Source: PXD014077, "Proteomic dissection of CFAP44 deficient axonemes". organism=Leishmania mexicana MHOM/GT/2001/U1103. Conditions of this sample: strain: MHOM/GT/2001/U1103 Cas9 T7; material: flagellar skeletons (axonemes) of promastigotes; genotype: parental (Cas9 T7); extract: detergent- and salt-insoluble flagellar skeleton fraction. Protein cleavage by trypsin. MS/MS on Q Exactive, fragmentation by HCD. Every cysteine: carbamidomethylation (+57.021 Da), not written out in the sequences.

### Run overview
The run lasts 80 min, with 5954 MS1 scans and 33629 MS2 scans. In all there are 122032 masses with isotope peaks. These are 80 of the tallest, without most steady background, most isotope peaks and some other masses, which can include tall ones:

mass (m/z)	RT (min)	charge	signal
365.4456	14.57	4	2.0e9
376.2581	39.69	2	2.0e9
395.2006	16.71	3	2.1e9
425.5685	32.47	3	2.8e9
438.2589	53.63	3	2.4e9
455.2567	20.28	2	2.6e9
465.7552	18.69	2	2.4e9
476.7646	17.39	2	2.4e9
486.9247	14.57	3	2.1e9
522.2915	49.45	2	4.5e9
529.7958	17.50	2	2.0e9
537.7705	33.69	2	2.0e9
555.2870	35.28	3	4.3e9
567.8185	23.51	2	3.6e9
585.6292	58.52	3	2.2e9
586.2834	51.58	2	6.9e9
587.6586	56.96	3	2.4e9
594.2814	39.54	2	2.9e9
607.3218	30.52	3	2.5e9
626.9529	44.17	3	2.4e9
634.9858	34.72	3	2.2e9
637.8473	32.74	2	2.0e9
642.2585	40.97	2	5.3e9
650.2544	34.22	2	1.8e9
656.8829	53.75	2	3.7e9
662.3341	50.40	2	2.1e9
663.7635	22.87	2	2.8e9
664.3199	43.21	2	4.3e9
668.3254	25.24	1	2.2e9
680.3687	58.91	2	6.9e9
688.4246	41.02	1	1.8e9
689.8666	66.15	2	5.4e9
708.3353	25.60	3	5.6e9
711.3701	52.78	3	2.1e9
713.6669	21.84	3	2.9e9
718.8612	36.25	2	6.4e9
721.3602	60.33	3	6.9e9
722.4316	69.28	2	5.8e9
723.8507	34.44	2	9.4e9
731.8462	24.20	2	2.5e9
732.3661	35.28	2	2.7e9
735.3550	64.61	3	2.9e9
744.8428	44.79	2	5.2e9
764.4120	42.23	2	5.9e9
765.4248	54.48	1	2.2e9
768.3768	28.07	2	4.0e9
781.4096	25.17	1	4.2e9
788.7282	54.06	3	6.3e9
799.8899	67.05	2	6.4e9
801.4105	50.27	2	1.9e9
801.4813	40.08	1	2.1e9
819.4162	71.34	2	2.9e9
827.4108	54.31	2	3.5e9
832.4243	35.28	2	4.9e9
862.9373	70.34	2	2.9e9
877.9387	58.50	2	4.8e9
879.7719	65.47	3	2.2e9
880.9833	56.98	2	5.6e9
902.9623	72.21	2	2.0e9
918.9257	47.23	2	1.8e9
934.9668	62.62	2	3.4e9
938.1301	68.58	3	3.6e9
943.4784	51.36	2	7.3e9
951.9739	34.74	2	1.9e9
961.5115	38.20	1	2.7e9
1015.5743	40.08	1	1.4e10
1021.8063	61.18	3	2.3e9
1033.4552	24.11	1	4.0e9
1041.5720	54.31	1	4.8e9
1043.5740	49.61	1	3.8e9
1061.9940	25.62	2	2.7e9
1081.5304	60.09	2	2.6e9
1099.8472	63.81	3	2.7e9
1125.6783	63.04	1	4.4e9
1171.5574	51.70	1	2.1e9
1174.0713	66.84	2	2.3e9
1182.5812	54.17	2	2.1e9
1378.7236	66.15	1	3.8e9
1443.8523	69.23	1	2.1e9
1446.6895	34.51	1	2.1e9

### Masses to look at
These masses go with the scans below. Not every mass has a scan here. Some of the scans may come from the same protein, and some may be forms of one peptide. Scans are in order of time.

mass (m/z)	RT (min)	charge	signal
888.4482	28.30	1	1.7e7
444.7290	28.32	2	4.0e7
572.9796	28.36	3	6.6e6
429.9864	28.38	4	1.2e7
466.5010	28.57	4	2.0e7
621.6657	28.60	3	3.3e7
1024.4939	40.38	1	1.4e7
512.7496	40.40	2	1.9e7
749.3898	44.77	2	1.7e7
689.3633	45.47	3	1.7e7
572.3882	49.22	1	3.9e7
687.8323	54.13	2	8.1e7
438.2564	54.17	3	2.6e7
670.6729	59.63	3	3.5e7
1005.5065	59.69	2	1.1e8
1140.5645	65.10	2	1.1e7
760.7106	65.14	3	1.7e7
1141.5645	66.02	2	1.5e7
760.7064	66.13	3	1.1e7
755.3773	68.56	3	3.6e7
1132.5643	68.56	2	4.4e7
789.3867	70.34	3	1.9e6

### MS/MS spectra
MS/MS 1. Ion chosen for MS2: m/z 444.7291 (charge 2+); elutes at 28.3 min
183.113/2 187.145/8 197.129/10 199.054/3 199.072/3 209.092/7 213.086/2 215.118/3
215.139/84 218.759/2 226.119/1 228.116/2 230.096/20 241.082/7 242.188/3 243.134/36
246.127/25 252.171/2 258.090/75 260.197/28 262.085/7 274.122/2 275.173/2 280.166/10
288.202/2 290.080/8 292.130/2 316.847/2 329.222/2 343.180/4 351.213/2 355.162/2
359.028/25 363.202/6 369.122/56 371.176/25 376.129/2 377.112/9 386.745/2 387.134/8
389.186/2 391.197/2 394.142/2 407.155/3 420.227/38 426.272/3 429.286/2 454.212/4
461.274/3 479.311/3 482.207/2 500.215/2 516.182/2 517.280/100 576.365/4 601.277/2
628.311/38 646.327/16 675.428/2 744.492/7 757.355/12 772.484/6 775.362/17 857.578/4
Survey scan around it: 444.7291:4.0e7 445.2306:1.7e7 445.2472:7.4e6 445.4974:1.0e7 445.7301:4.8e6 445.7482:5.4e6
Fragment assignments: y4 517.280, a2 215.139, internal PC 258.090, internal EPC-H2O 369.122, y5-H2O 628.311, y3 420.227, b2 243.134, y2 260.197, internal PCI 371.176, internal CI-CO 246.127, internal PC-CO 230.096, y6 775.362, y5 646.327, y6-H2O 757.355, internal EPC 387.134, y2-H2O 242.188, internal CI 274.122, internal EPCI 500.215
Top hit: LEEPCIK (near certain)
Source protein: GTP-binding protein (LMXM_08_29_2200, E9ALK3)

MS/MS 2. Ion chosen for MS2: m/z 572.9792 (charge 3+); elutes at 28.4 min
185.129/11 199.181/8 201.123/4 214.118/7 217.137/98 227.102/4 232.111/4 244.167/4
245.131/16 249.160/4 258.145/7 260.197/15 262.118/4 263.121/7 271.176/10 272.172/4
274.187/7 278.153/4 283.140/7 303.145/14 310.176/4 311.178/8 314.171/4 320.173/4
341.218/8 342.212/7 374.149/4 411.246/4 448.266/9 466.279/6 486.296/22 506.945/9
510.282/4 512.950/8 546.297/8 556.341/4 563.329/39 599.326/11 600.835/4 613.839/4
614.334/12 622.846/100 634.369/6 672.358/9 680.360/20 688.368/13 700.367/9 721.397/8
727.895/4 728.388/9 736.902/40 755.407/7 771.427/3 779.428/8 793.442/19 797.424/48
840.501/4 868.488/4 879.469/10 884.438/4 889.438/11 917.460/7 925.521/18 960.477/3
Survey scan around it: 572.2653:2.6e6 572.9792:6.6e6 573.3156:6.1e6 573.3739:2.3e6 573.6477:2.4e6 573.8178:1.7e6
Fragment assignments: y10++ 622.846, a2 217.137, y7 797.424, y12++ 736.902, y11++ 680.360, y13++ 793.442, y8 925.521, b2 245.131, y10-NH3++ 614.334, y5 599.326, y12-NH3++ 728.388, internal YRK 448.266, y6 700.367, y2 274.187, y3 411.246, internal YR 320.173, y12-H2O++ 727.895, y10-H2O++ 613.839
Top hit: MLLDYRKPTSTHVR (near certain)
Source protein: GTP-binding protein (LMXM_08_29_2200, E9ALK3)

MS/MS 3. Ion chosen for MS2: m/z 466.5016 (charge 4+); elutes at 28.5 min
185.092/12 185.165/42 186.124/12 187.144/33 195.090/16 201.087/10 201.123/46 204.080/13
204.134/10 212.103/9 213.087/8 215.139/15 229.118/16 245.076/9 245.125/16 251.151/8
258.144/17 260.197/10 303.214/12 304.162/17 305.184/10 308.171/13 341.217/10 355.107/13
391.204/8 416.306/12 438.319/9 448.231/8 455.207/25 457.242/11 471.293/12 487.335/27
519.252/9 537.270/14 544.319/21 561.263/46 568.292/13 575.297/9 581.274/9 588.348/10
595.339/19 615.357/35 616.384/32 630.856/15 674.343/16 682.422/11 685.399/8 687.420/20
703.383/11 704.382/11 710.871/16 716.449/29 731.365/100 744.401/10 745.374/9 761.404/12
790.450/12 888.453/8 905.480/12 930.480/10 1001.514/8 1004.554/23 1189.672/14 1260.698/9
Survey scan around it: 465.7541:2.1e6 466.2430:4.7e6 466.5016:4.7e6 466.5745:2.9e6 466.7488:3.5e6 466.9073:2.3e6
Fragment assignments: a2 185.165, y8 1004.554, y10++ 595.339, y12++ 710.871, y11++ 630.856, y10 1189.672, b10++ 537.270, y7 905.480, y6 790.450, y4 471.293, y13++ 761.404, y2 260.197, y11 1260.698, b13++ 745.374, y7-NH3 888.453
Top hit: IVETCAGKVDRYPNLK (near certain)
Source protein: GTP-binding protein (LMXM_08_29_2200, E9ALK3)
Likely also present: SLGLGAEER/2 at m/z 466.24, with b2 201.123, b3 258.144, y2 304.162, y5 561.263, y6 674.343, y7 731.365

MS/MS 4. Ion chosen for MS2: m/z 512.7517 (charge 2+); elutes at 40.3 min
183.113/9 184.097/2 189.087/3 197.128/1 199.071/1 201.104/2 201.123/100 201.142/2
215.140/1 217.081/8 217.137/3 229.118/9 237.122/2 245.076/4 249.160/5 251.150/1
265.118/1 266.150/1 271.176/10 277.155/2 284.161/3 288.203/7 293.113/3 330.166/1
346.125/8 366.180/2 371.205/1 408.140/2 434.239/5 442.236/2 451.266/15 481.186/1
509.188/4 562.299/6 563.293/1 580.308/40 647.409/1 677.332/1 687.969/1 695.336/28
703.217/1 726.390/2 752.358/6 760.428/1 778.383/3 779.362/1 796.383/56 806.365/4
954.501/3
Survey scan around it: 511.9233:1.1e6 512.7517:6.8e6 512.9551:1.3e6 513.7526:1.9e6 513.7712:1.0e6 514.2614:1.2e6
Fragment assignments: a2 201.123, y6 796.383, y4 580.308, y5 695.336, y3 451.266, y2-NH3 271.176, b2 229.118, internal TD 217.081, internal TDE 346.125, y2 288.203, y4-H2O 562.299, internal YI-CO 249.160, y3-NH3 434.239, internal TDEY 509.188, internal DE 245.076, internal EY 293.113, internal TD-CO 189.087, internal DEY 408.140, internal YI 277.155, internal EY-CO 265.118, internal TD-H2O 199.071, y6-NH3 779.362, internal LT 215.140, internal LT-H2O 197.128, b3 330.166
Top hit: DLTDEYIR (near certain)
Source protein: GTP-binding protein (LMXM_08_29_2200, E9ALK3)

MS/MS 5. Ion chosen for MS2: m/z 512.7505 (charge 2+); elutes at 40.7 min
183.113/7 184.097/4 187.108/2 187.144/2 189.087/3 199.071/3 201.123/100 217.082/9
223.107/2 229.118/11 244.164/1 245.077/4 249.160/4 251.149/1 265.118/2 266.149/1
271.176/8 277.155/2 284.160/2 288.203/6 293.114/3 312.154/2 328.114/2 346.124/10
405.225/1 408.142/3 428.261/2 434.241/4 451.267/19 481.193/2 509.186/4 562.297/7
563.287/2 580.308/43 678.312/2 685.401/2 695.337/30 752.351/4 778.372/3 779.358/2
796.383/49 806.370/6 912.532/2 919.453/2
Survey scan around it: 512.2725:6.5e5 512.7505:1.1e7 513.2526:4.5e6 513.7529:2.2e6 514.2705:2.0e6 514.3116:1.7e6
The same precursor as scan 4 and at about the same time. The peaks in common include that scan's b2, y2, y3, y4, y5 and y6.
Fragment assignments: a2 201.123, y6 796.383, y4 580.308, y5 695.337, y3 451.267, b2 229.118, internal TDE 346.124, internal TD 217.082, y2-NH3 271.176, y4-H2O 562.297, y2 288.203, internal DE 245.077, internal TDEY 509.186, y3-NH3 434.241, internal YI-CO 249.160, internal EY 293.114, internal DEY 408.142, y6-H2O 778.372, internal TD-CO 189.087, internal TD-H2O 199.071, y4-NH3 563.287, internal EY-CO 265.118, y5-NH3 678.312, internal TDE-H2O 328.114, b3-H2O 312.154, y6-NH3 779.358, internal YI 277.155
Top hit: DLTDEYIR (near certain)
Source protein: GTP-binding protein (LMXM_08_29_2200, E9ALK3)

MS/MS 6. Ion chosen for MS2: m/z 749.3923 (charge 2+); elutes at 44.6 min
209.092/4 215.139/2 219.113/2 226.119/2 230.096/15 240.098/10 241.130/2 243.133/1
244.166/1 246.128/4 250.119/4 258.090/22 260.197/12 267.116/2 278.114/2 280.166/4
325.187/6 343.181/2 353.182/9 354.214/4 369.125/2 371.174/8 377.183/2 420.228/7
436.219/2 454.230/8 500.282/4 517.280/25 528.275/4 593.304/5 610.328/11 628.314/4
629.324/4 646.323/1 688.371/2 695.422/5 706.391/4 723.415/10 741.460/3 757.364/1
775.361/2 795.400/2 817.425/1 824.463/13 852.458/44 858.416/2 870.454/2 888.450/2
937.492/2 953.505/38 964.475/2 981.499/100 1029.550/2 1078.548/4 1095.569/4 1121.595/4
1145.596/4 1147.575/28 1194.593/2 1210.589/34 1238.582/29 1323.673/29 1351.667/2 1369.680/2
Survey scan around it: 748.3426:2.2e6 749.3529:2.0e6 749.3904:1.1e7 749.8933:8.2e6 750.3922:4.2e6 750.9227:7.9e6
Against scan 1, this peptide measures about 609.33 Da heavier. Recurring here: that scan's y2, y3, y4, y5 and y6. Moved by the same mass: scan 1's b2 to 852.458 (b7 here).
Fragment assignments: b8 981.499, b7 852.458, a8 953.505, a10 1210.589, a11 1323.673, b10 1238.582, y4 517.280, internal PC 258.090, internal PC-CO 230.096, a7 824.463, y2 260.197, b5 610.328, b6 723.415, b2 240.098, b3 353.182, internal PCI 371.174, b4 454.230, y3 420.228, a3 325.187, b5-NH3 593.304, a6 695.422, internal TRLE 500.282, internal RLEE 528.275, b6-NH3 706.391, y5-H2O 628.314, y9 1145.596, b9 1078.548, b11 1351.667, internal IT 215.139, b8-NH3 964.475, y7 888.450, y6 775.361, b4-H2O 436.219, internal LE 243.133, y5 646.323
Top hit: [Gln->pyro-Glu]-QQITRLEEPCIK (near certain)
Source protein: GTP-binding protein (LMXM_08_29_2200, E9ALK3)

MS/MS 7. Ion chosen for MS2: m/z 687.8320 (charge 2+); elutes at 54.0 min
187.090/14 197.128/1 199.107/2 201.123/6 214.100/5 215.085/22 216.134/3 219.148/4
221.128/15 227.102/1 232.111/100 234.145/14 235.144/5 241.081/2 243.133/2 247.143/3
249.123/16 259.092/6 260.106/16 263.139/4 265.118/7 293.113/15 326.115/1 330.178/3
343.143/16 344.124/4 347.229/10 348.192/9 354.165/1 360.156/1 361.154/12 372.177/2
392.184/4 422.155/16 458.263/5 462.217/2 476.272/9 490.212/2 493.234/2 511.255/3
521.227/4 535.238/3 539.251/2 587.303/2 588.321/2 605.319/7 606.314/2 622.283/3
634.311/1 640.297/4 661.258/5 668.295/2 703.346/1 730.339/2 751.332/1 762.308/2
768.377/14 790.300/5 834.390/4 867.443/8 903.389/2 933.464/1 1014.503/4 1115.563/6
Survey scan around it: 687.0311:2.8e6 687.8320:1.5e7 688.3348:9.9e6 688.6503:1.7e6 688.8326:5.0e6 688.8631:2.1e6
Fragment assignments: a2 232.111, internal YEE 422.155, b2 260.106, b3-H2O 343.143, internal TF 249.123, internal TF-CO 221.128, internal YE 293.113, y6 768.377, y2 234.145, b3 361.154, y3 347.229, internal VTF 348.192, y4 476.272, y7 867.443, internal YE-CO 265.118, y5 605.319, internal EE 259.092, y9 1115.563, internal VT 201.123, y4-H2O 458.263, internal VY-CO 235.144, internal VY 263.139, internal VYEE 521.227, internal VYE 392.184, internal FV-CO 219.148, y8 1014.503, y2-H2O 216.134, internal FV 247.143, internal YEEL 535.238, internal TFVY 511.255, y5-H2O 587.303, internal EEL 372.177, internal FVYE 539.251, b4-H2O 490.212, internal EL 243.133, internal EE-H2O 241.081, internal EEL-H2O 354.165
Top hit: CVTFVYEELSK (near certain)
Source protein: GTP-binding protein (LMXM_08_29_2200, E9ALK3)

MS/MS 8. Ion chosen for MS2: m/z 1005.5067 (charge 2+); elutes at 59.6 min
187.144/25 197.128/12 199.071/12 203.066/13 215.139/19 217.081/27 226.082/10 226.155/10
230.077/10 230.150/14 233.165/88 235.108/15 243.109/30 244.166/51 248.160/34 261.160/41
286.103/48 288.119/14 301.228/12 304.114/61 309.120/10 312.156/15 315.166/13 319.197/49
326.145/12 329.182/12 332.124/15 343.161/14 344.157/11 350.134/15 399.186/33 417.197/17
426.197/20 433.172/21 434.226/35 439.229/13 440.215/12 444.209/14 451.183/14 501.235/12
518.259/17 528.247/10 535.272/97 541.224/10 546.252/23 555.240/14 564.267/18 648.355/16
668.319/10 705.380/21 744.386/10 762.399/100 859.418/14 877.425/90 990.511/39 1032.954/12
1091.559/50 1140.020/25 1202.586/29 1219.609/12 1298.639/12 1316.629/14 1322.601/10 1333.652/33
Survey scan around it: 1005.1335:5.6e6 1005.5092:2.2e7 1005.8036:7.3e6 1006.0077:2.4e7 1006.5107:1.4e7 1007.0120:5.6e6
Fragment assignments: y8 762.399, y5 535.272, y9 877.425, a2 233.165, internal SDT 304.114, y11 1091.559, y3 319.197, internal SDT-H2O 286.103, b2 261.160, y10 990.511, y4 434.226, y2 248.160, y13 1333.652, internal NQ 243.109, y12-NH3 1202.586, internal DT 217.081, internal TL-CO 187.144, b5-H2O 546.252, y7 705.380, internal TL 215.139, b5 564.267, y4-NH3 417.197, y6 648.355, internal FS 235.108, internal FSD-H2O 332.124, internal FSD 350.134, y9-H2O 859.418, y13-NH3 1316.629, internal FSDT 451.183, internal IDGG 343.161, internal TDA 288.119, y2-H2O 230.150, internal DTLN 444.209, internal SD 203.066, internal DT-H2O 199.071, internal NQT-H2O 326.145, internal TL-H2O 197.128, y12 1219.609, internal TLN 329.182, internal NQT 344.157, internal DGG 230.077, y8-H2O 744.386
Top hit: LFSDTLNQTIDGGITDATK (near certain)
Source protein: GTP-binding protein (LMXM_08_29_2200, E9ALK3)

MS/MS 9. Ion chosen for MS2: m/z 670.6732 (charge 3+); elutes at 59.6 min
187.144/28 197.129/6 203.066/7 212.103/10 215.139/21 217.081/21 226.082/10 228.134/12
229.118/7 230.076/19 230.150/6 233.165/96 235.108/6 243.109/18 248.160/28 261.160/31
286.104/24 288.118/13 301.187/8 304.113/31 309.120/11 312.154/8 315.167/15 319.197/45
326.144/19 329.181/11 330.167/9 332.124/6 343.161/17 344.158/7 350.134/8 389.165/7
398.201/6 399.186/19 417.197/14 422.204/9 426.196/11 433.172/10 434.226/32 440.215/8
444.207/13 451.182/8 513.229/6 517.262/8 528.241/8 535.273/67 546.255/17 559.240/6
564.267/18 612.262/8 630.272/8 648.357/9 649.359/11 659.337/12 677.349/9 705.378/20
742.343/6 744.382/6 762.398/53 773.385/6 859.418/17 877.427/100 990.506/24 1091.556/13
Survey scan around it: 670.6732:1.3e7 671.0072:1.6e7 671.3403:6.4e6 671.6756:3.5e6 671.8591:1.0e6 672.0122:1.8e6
Same neutral mass as scan 8, in a different charge state and at about the same time. Recurring here: that scan's y4, y5, y6, y7, y8, y9, y10 and y11.
Fragment assignments: y9 877.427, a2 233.165, y5 535.273, y8 762.398, y3 319.197, y4 434.226, b2 261.160, internal SDT 304.113, internal TL-CO 187.144, y2 248.160, y10 990.506, internal SDT-H2O 286.104, internal DT 217.081, internal TL 215.139, y7 705.378, internal NQT-H2O 326.144, internal DGG 230.076, internal NQ 243.109, b5 564.267, internal IDGG 343.161, y9-H2O 859.418, b5-H2O 546.255, y4-NH3 417.197, internal DTLN 444.207, internal TDA 288.118, y11 1091.556, internal LN 228.134, b6-H2O 659.337, internal TLN 329.181, a6 649.359, internal DTL 330.167, y6 648.357, b6 677.349, y5-H2O 517.262, y3-H2O 301.187, internal DTL-H2O 312.154, internal FSD 350.134, internal FSDT 451.182, internal SD 203.066, internal TDAT 389.165, internal NQT 344.158, internal ID 229.118, internal FS 235.108, b7-H2O 773.385, y8-H2O 744.382, internal TL-H2O 197.129, internal FSD-H2O 332.124, y2-H2O 230.150
Top hit: LFSDTLNQTIDGGITDATK (near certain)
Source protein: GTP-binding protein (LMXM_08_29_2200, E9ALK3)

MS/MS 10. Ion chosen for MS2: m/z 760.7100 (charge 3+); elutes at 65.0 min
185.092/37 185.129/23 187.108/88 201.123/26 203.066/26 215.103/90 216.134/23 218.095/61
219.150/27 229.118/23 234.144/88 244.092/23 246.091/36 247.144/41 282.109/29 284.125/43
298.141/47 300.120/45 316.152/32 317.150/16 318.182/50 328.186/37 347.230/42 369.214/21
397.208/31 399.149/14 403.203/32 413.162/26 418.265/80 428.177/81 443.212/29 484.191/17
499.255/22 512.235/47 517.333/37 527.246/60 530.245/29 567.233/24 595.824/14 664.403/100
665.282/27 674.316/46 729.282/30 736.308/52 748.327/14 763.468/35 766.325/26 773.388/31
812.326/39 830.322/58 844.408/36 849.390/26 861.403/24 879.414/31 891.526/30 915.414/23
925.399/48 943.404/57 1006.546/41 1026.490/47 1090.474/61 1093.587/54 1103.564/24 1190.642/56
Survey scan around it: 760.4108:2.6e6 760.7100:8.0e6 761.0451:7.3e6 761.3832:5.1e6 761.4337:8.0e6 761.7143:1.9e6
Fragment assignments: y6 664.403, y2 234.144, internal PSDQ 428.177, y4 418.265, b10 1090.474, a2 218.095, internal PSDQV 527.246, b8 830.322, b9 943.404, y11 1190.642, y10 1093.587, internal FVA 318.182, b9-H2O 925.399, internal PSDQVF 674.316, internal PSD 300.120, y3 347.230, internal VF 247.144, y9 1006.546, b8-H2O 812.326, y5 517.333, internal PS 185.092, b2 246.091, y7 763.468, b9-CH4SO 879.414, b7 729.282, y8 891.526, internal PSD-H2O 282.109, internal VF-CO 219.150, b7-CH4SO 665.282, b8-CH4SO 766.325, internal AGM[Oxidation]H 413.162, y4-NH3++ 201.123, internal SD 203.066, internal AL 185.129, a9 915.414, internal DQ 244.092, y2-H2O 216.134, y11++ 595.824
Top hit: NMAGM[Oxidation]HATLFPSDQVFVALSK (near certain)
Source protein: GTP-binding protein (LMXM_08_29_2200, E9ALK3)

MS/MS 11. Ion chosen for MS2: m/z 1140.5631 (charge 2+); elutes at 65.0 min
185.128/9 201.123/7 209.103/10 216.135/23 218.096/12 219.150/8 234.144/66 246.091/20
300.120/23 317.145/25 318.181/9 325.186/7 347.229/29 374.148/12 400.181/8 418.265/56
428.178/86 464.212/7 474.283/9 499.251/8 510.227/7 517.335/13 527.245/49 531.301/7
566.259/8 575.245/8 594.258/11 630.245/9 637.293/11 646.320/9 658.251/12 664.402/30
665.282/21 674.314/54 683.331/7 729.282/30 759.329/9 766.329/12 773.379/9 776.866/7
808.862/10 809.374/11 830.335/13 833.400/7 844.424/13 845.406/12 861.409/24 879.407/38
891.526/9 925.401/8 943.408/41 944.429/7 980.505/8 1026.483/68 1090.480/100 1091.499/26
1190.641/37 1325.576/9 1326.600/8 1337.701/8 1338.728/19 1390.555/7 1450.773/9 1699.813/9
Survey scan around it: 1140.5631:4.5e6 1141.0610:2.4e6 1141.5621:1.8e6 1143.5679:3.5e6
The same neutral mass as scan 10, at another charge and at about the same time. Recurring here: scan 10's b10, y2, y3, y4, y5, y6, y8 and y11.
Fragment assignments: b10 1090.480, internal PSDQ 428.178, b10-CH4SO 1026.483, y2 234.144, y4 418.265, internal PSDQVF 674.314, internal PSDQV 527.245, b9 943.408, b9-CH4SO 879.407, y11 1190.641, b7 729.282, y6 664.402, y3 347.229, y2-H2O 216.135, internal PSD 300.120, b7-CH4SO 665.282, b2 246.091, y5 517.335, b8 830.335, a2 218.096, b8-CH4SO 766.329, b4 374.148, internal HA 209.103, b15++ 808.862, b14++ 759.329, internal FVA 318.181, internal AL 185.128, y8 891.526, y12 1337.701, b9-H2O 925.401, internal LS 201.123
Top hit: NMAGM[Oxidation]HATLFPSDQVFVALSK (near certain)
Source protein: GTP-binding protein (LMXM_08_29_2200, E9ALK3)

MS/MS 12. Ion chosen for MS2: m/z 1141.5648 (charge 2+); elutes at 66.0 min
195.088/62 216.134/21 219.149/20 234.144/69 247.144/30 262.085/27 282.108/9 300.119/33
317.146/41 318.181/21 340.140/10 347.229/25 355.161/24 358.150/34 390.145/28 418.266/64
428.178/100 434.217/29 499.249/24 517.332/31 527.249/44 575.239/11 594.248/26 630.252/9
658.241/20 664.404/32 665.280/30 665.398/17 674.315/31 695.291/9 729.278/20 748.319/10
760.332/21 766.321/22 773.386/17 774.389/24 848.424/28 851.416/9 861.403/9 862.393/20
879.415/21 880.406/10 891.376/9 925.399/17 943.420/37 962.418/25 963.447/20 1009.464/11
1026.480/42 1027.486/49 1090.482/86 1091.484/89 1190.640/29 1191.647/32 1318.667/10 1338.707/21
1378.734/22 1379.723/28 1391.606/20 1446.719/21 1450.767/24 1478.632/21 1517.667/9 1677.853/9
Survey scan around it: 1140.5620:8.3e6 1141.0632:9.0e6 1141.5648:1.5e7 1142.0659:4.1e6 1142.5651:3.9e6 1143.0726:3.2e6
Fragment assignments: internal PSDQ 428.178, b10 isotope 1091.484, b10 1090.482, y2 234.144, y4 418.266, b10-CH4SO isotope 1027.486, internal PSDQV 527.249, b10-CH4SO 1026.480, b9 943.420, internal PSD 300.119, y6 664.404, y11 isotope 1191.647, internal PSDQVF 674.315, y5 517.332, b7-CH4SO 665.280, y11 1190.640, b4 390.145, b2 262.085, b6-CH4SO 594.248, y3 347.229, y2-H2O 216.134, internal FVA 318.181, b9-CH4SO 879.415, b6 658.241, b7 729.278, b9-H2O 925.399, b13++ 695.291, internal PSD-H2O 282.108, b14 1517.667, a6 630.252
Top hit: NM[Oxidation]AGMHATLFPSDQVFVALSK selected as M+2 (near certain)
Source protein: GTP-binding protein (LMXM_08_29_2200, E9ALK3)

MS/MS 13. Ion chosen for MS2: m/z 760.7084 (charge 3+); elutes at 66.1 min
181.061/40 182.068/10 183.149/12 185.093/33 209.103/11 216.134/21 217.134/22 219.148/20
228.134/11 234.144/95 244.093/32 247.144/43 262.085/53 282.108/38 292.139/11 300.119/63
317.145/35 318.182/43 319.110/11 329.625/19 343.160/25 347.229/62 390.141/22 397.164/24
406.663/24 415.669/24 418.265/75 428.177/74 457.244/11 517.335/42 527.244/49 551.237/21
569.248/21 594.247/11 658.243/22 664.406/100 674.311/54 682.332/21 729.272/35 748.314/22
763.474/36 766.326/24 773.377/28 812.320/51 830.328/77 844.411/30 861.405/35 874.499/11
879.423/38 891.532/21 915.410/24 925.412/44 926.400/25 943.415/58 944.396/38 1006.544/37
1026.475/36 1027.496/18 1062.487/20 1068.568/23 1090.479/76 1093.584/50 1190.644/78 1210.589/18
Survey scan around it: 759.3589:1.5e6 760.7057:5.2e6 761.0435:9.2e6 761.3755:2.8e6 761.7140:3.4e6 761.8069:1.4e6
The same precursor as scan 10. A modification may sit on another residue here, which would move the fragments between the two sites. The peaks in common include that scan's y4, y5, y6, y7, y8, y9, y10 and y11.
Fragment assignments: y6 664.406, y2 234.144, y11 1190.644, b8 830.328, b10 1090.479, y4 418.265, internal PSDQ 428.177, internal PSD 300.119, y3 347.229, b9 943.415, internal PSDQVF 674.311, b2 262.085, b8-H2O 812.320, y10 1093.584, internal PSDQV 527.244, b9-H2O 925.412, internal FVA 318.182, internal VF 247.144, y5 517.335, internal PSD-H2O 282.108, y9 1006.544, b10-CH4SO 1026.475, y7 763.474, b7 729.272, internal PS 185.093, internal DQ 244.093, internal DQV 343.160, b9-NH3 926.400, b8++ 415.669, b8-CH4SO 766.326, a9 915.410, b8-H2O++ 406.663, internal AGMH 397.164, b6 658.243, b4 390.141, y2-H2O 216.134, y8 891.532, internal VF-CO 219.148, a10 1062.487, b6++ 329.625, y8-NH3 874.499, b6-CH4SO 594.247, internal HA 209.103, internal QV 228.134
Top hit: NM[Oxidation]AGMHATLFPSDQVFVALSK (near certain)
Source protein: GTP-binding protein (LMXM_08_29_2200, E9ALK3)

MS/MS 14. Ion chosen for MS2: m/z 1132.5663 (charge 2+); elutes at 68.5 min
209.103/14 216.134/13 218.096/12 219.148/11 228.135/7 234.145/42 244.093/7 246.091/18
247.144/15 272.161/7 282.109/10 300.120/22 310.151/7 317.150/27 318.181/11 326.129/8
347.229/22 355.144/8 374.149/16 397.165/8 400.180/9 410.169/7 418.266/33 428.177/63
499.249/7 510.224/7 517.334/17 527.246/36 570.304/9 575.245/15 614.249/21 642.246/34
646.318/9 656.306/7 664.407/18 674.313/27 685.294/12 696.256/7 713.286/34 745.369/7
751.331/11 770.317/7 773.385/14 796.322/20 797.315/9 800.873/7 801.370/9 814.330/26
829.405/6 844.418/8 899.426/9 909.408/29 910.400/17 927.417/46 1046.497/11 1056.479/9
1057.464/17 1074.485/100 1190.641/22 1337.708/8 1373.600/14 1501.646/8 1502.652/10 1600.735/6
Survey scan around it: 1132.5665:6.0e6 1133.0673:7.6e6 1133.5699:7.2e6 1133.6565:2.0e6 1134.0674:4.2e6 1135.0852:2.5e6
Compared with scan 13, this peptide measures about 15.99 Da lighter. Recurring here: that scan's y2, y3, y4, y5, y6 and y11. Moved by the same mass: that scan's b4 to 374.149, b6 to 642.246, b7 to 713.286, b8 to 814.330, b9 to 927.417.
Fragment assignments: b10 1074.485, internal PSDQ 428.177, b9 927.417, y2 234.145, internal PSDQV 527.246, b6 642.246, b7 713.286, y4 418.266, b9-H2O 909.408, internal PSDQVF 674.313, b8 814.330, y3 347.229, y11 1190.641, internal PSD 300.120, b8-H2O 796.322, y6 664.407, b2 246.091, y5 517.334, b10-NH3 1057.464, b4 374.149, internal VF 247.144, b13 1373.600, internal HA 209.103, y2-H2O 216.134, a7 685.294, a2 218.096, internal VF-CO 219.148, internal FVA 318.181, a10 1046.497, b14++ 751.331, internal PSD-H2O 282.109, b14 isotope 1502.652, b15++ isotope 801.370, a9 899.426, b10-H2O 1056.479, internal GMH 326.129, internal AGMH 397.165, b14 1501.646, y12 1337.708, internal HAT 310.151, internal ALS 272.161, b15++ 800.873, internal QV 228.135, internal DQ 244.093, b7-NH3 696.256, b15 1600.735
Top hit: NMAGMHATLFPSDQVFVALSK (near certain)
Source protein: GTP-binding protein (LMXM_08_29_2200, E9ALK3)

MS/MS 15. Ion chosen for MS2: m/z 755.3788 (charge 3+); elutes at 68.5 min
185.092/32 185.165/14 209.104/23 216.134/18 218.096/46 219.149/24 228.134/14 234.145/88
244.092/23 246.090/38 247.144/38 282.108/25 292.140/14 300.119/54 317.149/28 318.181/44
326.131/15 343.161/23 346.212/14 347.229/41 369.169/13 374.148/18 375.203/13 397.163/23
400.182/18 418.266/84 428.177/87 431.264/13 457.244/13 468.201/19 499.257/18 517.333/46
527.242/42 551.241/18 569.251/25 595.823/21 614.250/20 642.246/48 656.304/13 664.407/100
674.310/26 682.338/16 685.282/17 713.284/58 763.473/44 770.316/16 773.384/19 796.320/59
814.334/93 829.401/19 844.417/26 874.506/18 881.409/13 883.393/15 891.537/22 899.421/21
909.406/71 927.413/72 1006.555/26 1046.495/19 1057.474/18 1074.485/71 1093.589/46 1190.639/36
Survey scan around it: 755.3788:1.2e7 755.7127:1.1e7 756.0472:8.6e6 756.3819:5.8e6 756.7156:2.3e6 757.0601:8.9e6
The same neutral mass as scan 14, at another charge and at about the same time. The peaks in common include scan 14's b9, b10, y2, y3, y4, y5, y6 and y11.
Fragment assignments: y6 664.407, b8 814.334, y2 234.145, internal PSDQ 428.177, y4 418.266, b9 927.413, b9-H2O 909.406, b10 1074.485, b8-H2O 796.320, b7 713.284, internal PSD 300.119, b6 642.246, y5 517.333, a2 218.096, y10 1093.589, y7 763.473, internal FVA 318.181, internal PSDQV 527.242, y3 347.229, b2 246.090, internal VF 247.144, y11 1190.639, internal PS 185.092, y9 1006.555, internal PSDQVF 674.310, internal PSD-H2O 282.108, internal VF-CO 219.149, internal HA 209.104, internal DQ 244.092, internal AGMH 397.163, internal DQV 343.161, y8 891.537, a9 899.421, y11++ 595.823, a6 614.250, a10 1046.495, y8-NH3 874.506, y2-H2O 216.134, b4 374.148, internal GMH 326.131, internal QV 228.134, internal VFV 346.212, internal FVAL 431.264, internal QVF 375.203
Top hit: NMAGMHATLFPSDQVFVALSK (near certain)
Source protein: GTP-binding protein (LMXM_08_29_2200, E9ALK3)

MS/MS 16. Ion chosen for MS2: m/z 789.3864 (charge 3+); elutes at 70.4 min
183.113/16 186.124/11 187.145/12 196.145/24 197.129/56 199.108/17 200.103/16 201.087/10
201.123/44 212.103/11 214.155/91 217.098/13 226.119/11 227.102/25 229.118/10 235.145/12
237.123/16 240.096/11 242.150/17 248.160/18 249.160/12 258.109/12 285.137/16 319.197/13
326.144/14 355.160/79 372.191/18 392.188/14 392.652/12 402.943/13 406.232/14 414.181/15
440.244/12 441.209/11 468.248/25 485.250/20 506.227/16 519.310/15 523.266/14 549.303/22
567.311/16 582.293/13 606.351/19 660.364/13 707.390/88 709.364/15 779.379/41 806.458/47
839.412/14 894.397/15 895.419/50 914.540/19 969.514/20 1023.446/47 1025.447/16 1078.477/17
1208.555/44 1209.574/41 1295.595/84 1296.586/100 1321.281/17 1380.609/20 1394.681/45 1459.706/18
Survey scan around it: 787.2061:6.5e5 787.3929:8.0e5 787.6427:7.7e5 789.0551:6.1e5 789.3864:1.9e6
Fragment assignments: b10 1296.586, y7 707.390, y8 806.458, a2 201.123, y9 969.514, y6 606.351, y2 248.160, b8 1078.477, y5 519.310, y4 406.232, b3 392.188, y3 319.197, b2 229.118
Top hit: LDYIFHECFATYVTSLSATK (near certain)
Source protein: GTP-binding protein (LMXM_08_29_2200, E9ALK3)

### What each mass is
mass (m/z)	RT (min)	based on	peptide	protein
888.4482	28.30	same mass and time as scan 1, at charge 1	LEEPCIK	GTP-binding protein (E9ALK3)
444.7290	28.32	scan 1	LEEPCIK	GTP-binding protein (E9ALK3)
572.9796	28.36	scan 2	MLLDYRKPTSTHVR	GTP-binding protein (E9ALK3)
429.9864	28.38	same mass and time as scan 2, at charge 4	MLLDYRKPTSTHVR	GTP-binding protein (E9ALK3)
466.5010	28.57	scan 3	IVETCAGKVDRYPNLK	GTP-binding protein (E9ALK3)
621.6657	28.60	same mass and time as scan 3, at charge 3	IVETCAGKVDRYPNLK	GTP-binding protein (E9ALK3)
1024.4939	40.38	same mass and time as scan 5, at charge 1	DLTDEYIR	GTP-binding protein (E9ALK3)
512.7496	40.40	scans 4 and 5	DLTDEYIR	GTP-binding protein (E9ALK3)
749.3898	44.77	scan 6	[Gln->pyro-Glu]-QQITRLEEPCIK	GTP-binding protein (E9ALK3)
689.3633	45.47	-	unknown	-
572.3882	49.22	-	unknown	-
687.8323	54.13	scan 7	CVTFVYEELSK	GTP-binding protein (E9ALK3)
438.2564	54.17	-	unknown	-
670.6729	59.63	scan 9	LFSDTLNQTIDGGITDATK	GTP-binding protein (E9ALK3)
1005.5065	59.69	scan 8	LFSDTLNQTIDGGITDATK	GTP-binding protein (E9ALK3)
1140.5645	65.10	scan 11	NMAGM[Oxidation]HATLFPSDQVFVALSK	GTP-binding protein (E9ALK3)
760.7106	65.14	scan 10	NMAGM[Oxidation]HATLFPSDQVFVALSK	GTP-binding protein (E9ALK3)
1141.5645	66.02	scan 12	NM[Oxidation]AGMHATLFPSDQVFVALSK selected as M+2	GTP-binding protein (E9ALK3)
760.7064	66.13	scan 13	NM[Oxidation]AGMHATLFPSDQVFVALSK	GTP-binding protein (E9ALK3)
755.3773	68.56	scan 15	NMAGMHATLFPSDQVFVALSK	GTP-binding protein (E9ALK3)
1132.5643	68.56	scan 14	NMAGMHATLFPSDQVFVALSK	GTP-binding protein (E9ALK3)
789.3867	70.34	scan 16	LDYIFHECFATYVTSLSATK	GTP-binding protein (E9ALK3)

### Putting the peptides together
- Scans 1, 2, 3, 4, 5, 6, 7, 8, 9, 10, 11, 12, 13, 14, 15 and 16: 9 peptides of GTP-binding protein (LMXM_08_29_2200, E9ALK3). These scans cover residues 332-350, 358-385, 390-449 and 459-472 of its 691 residues.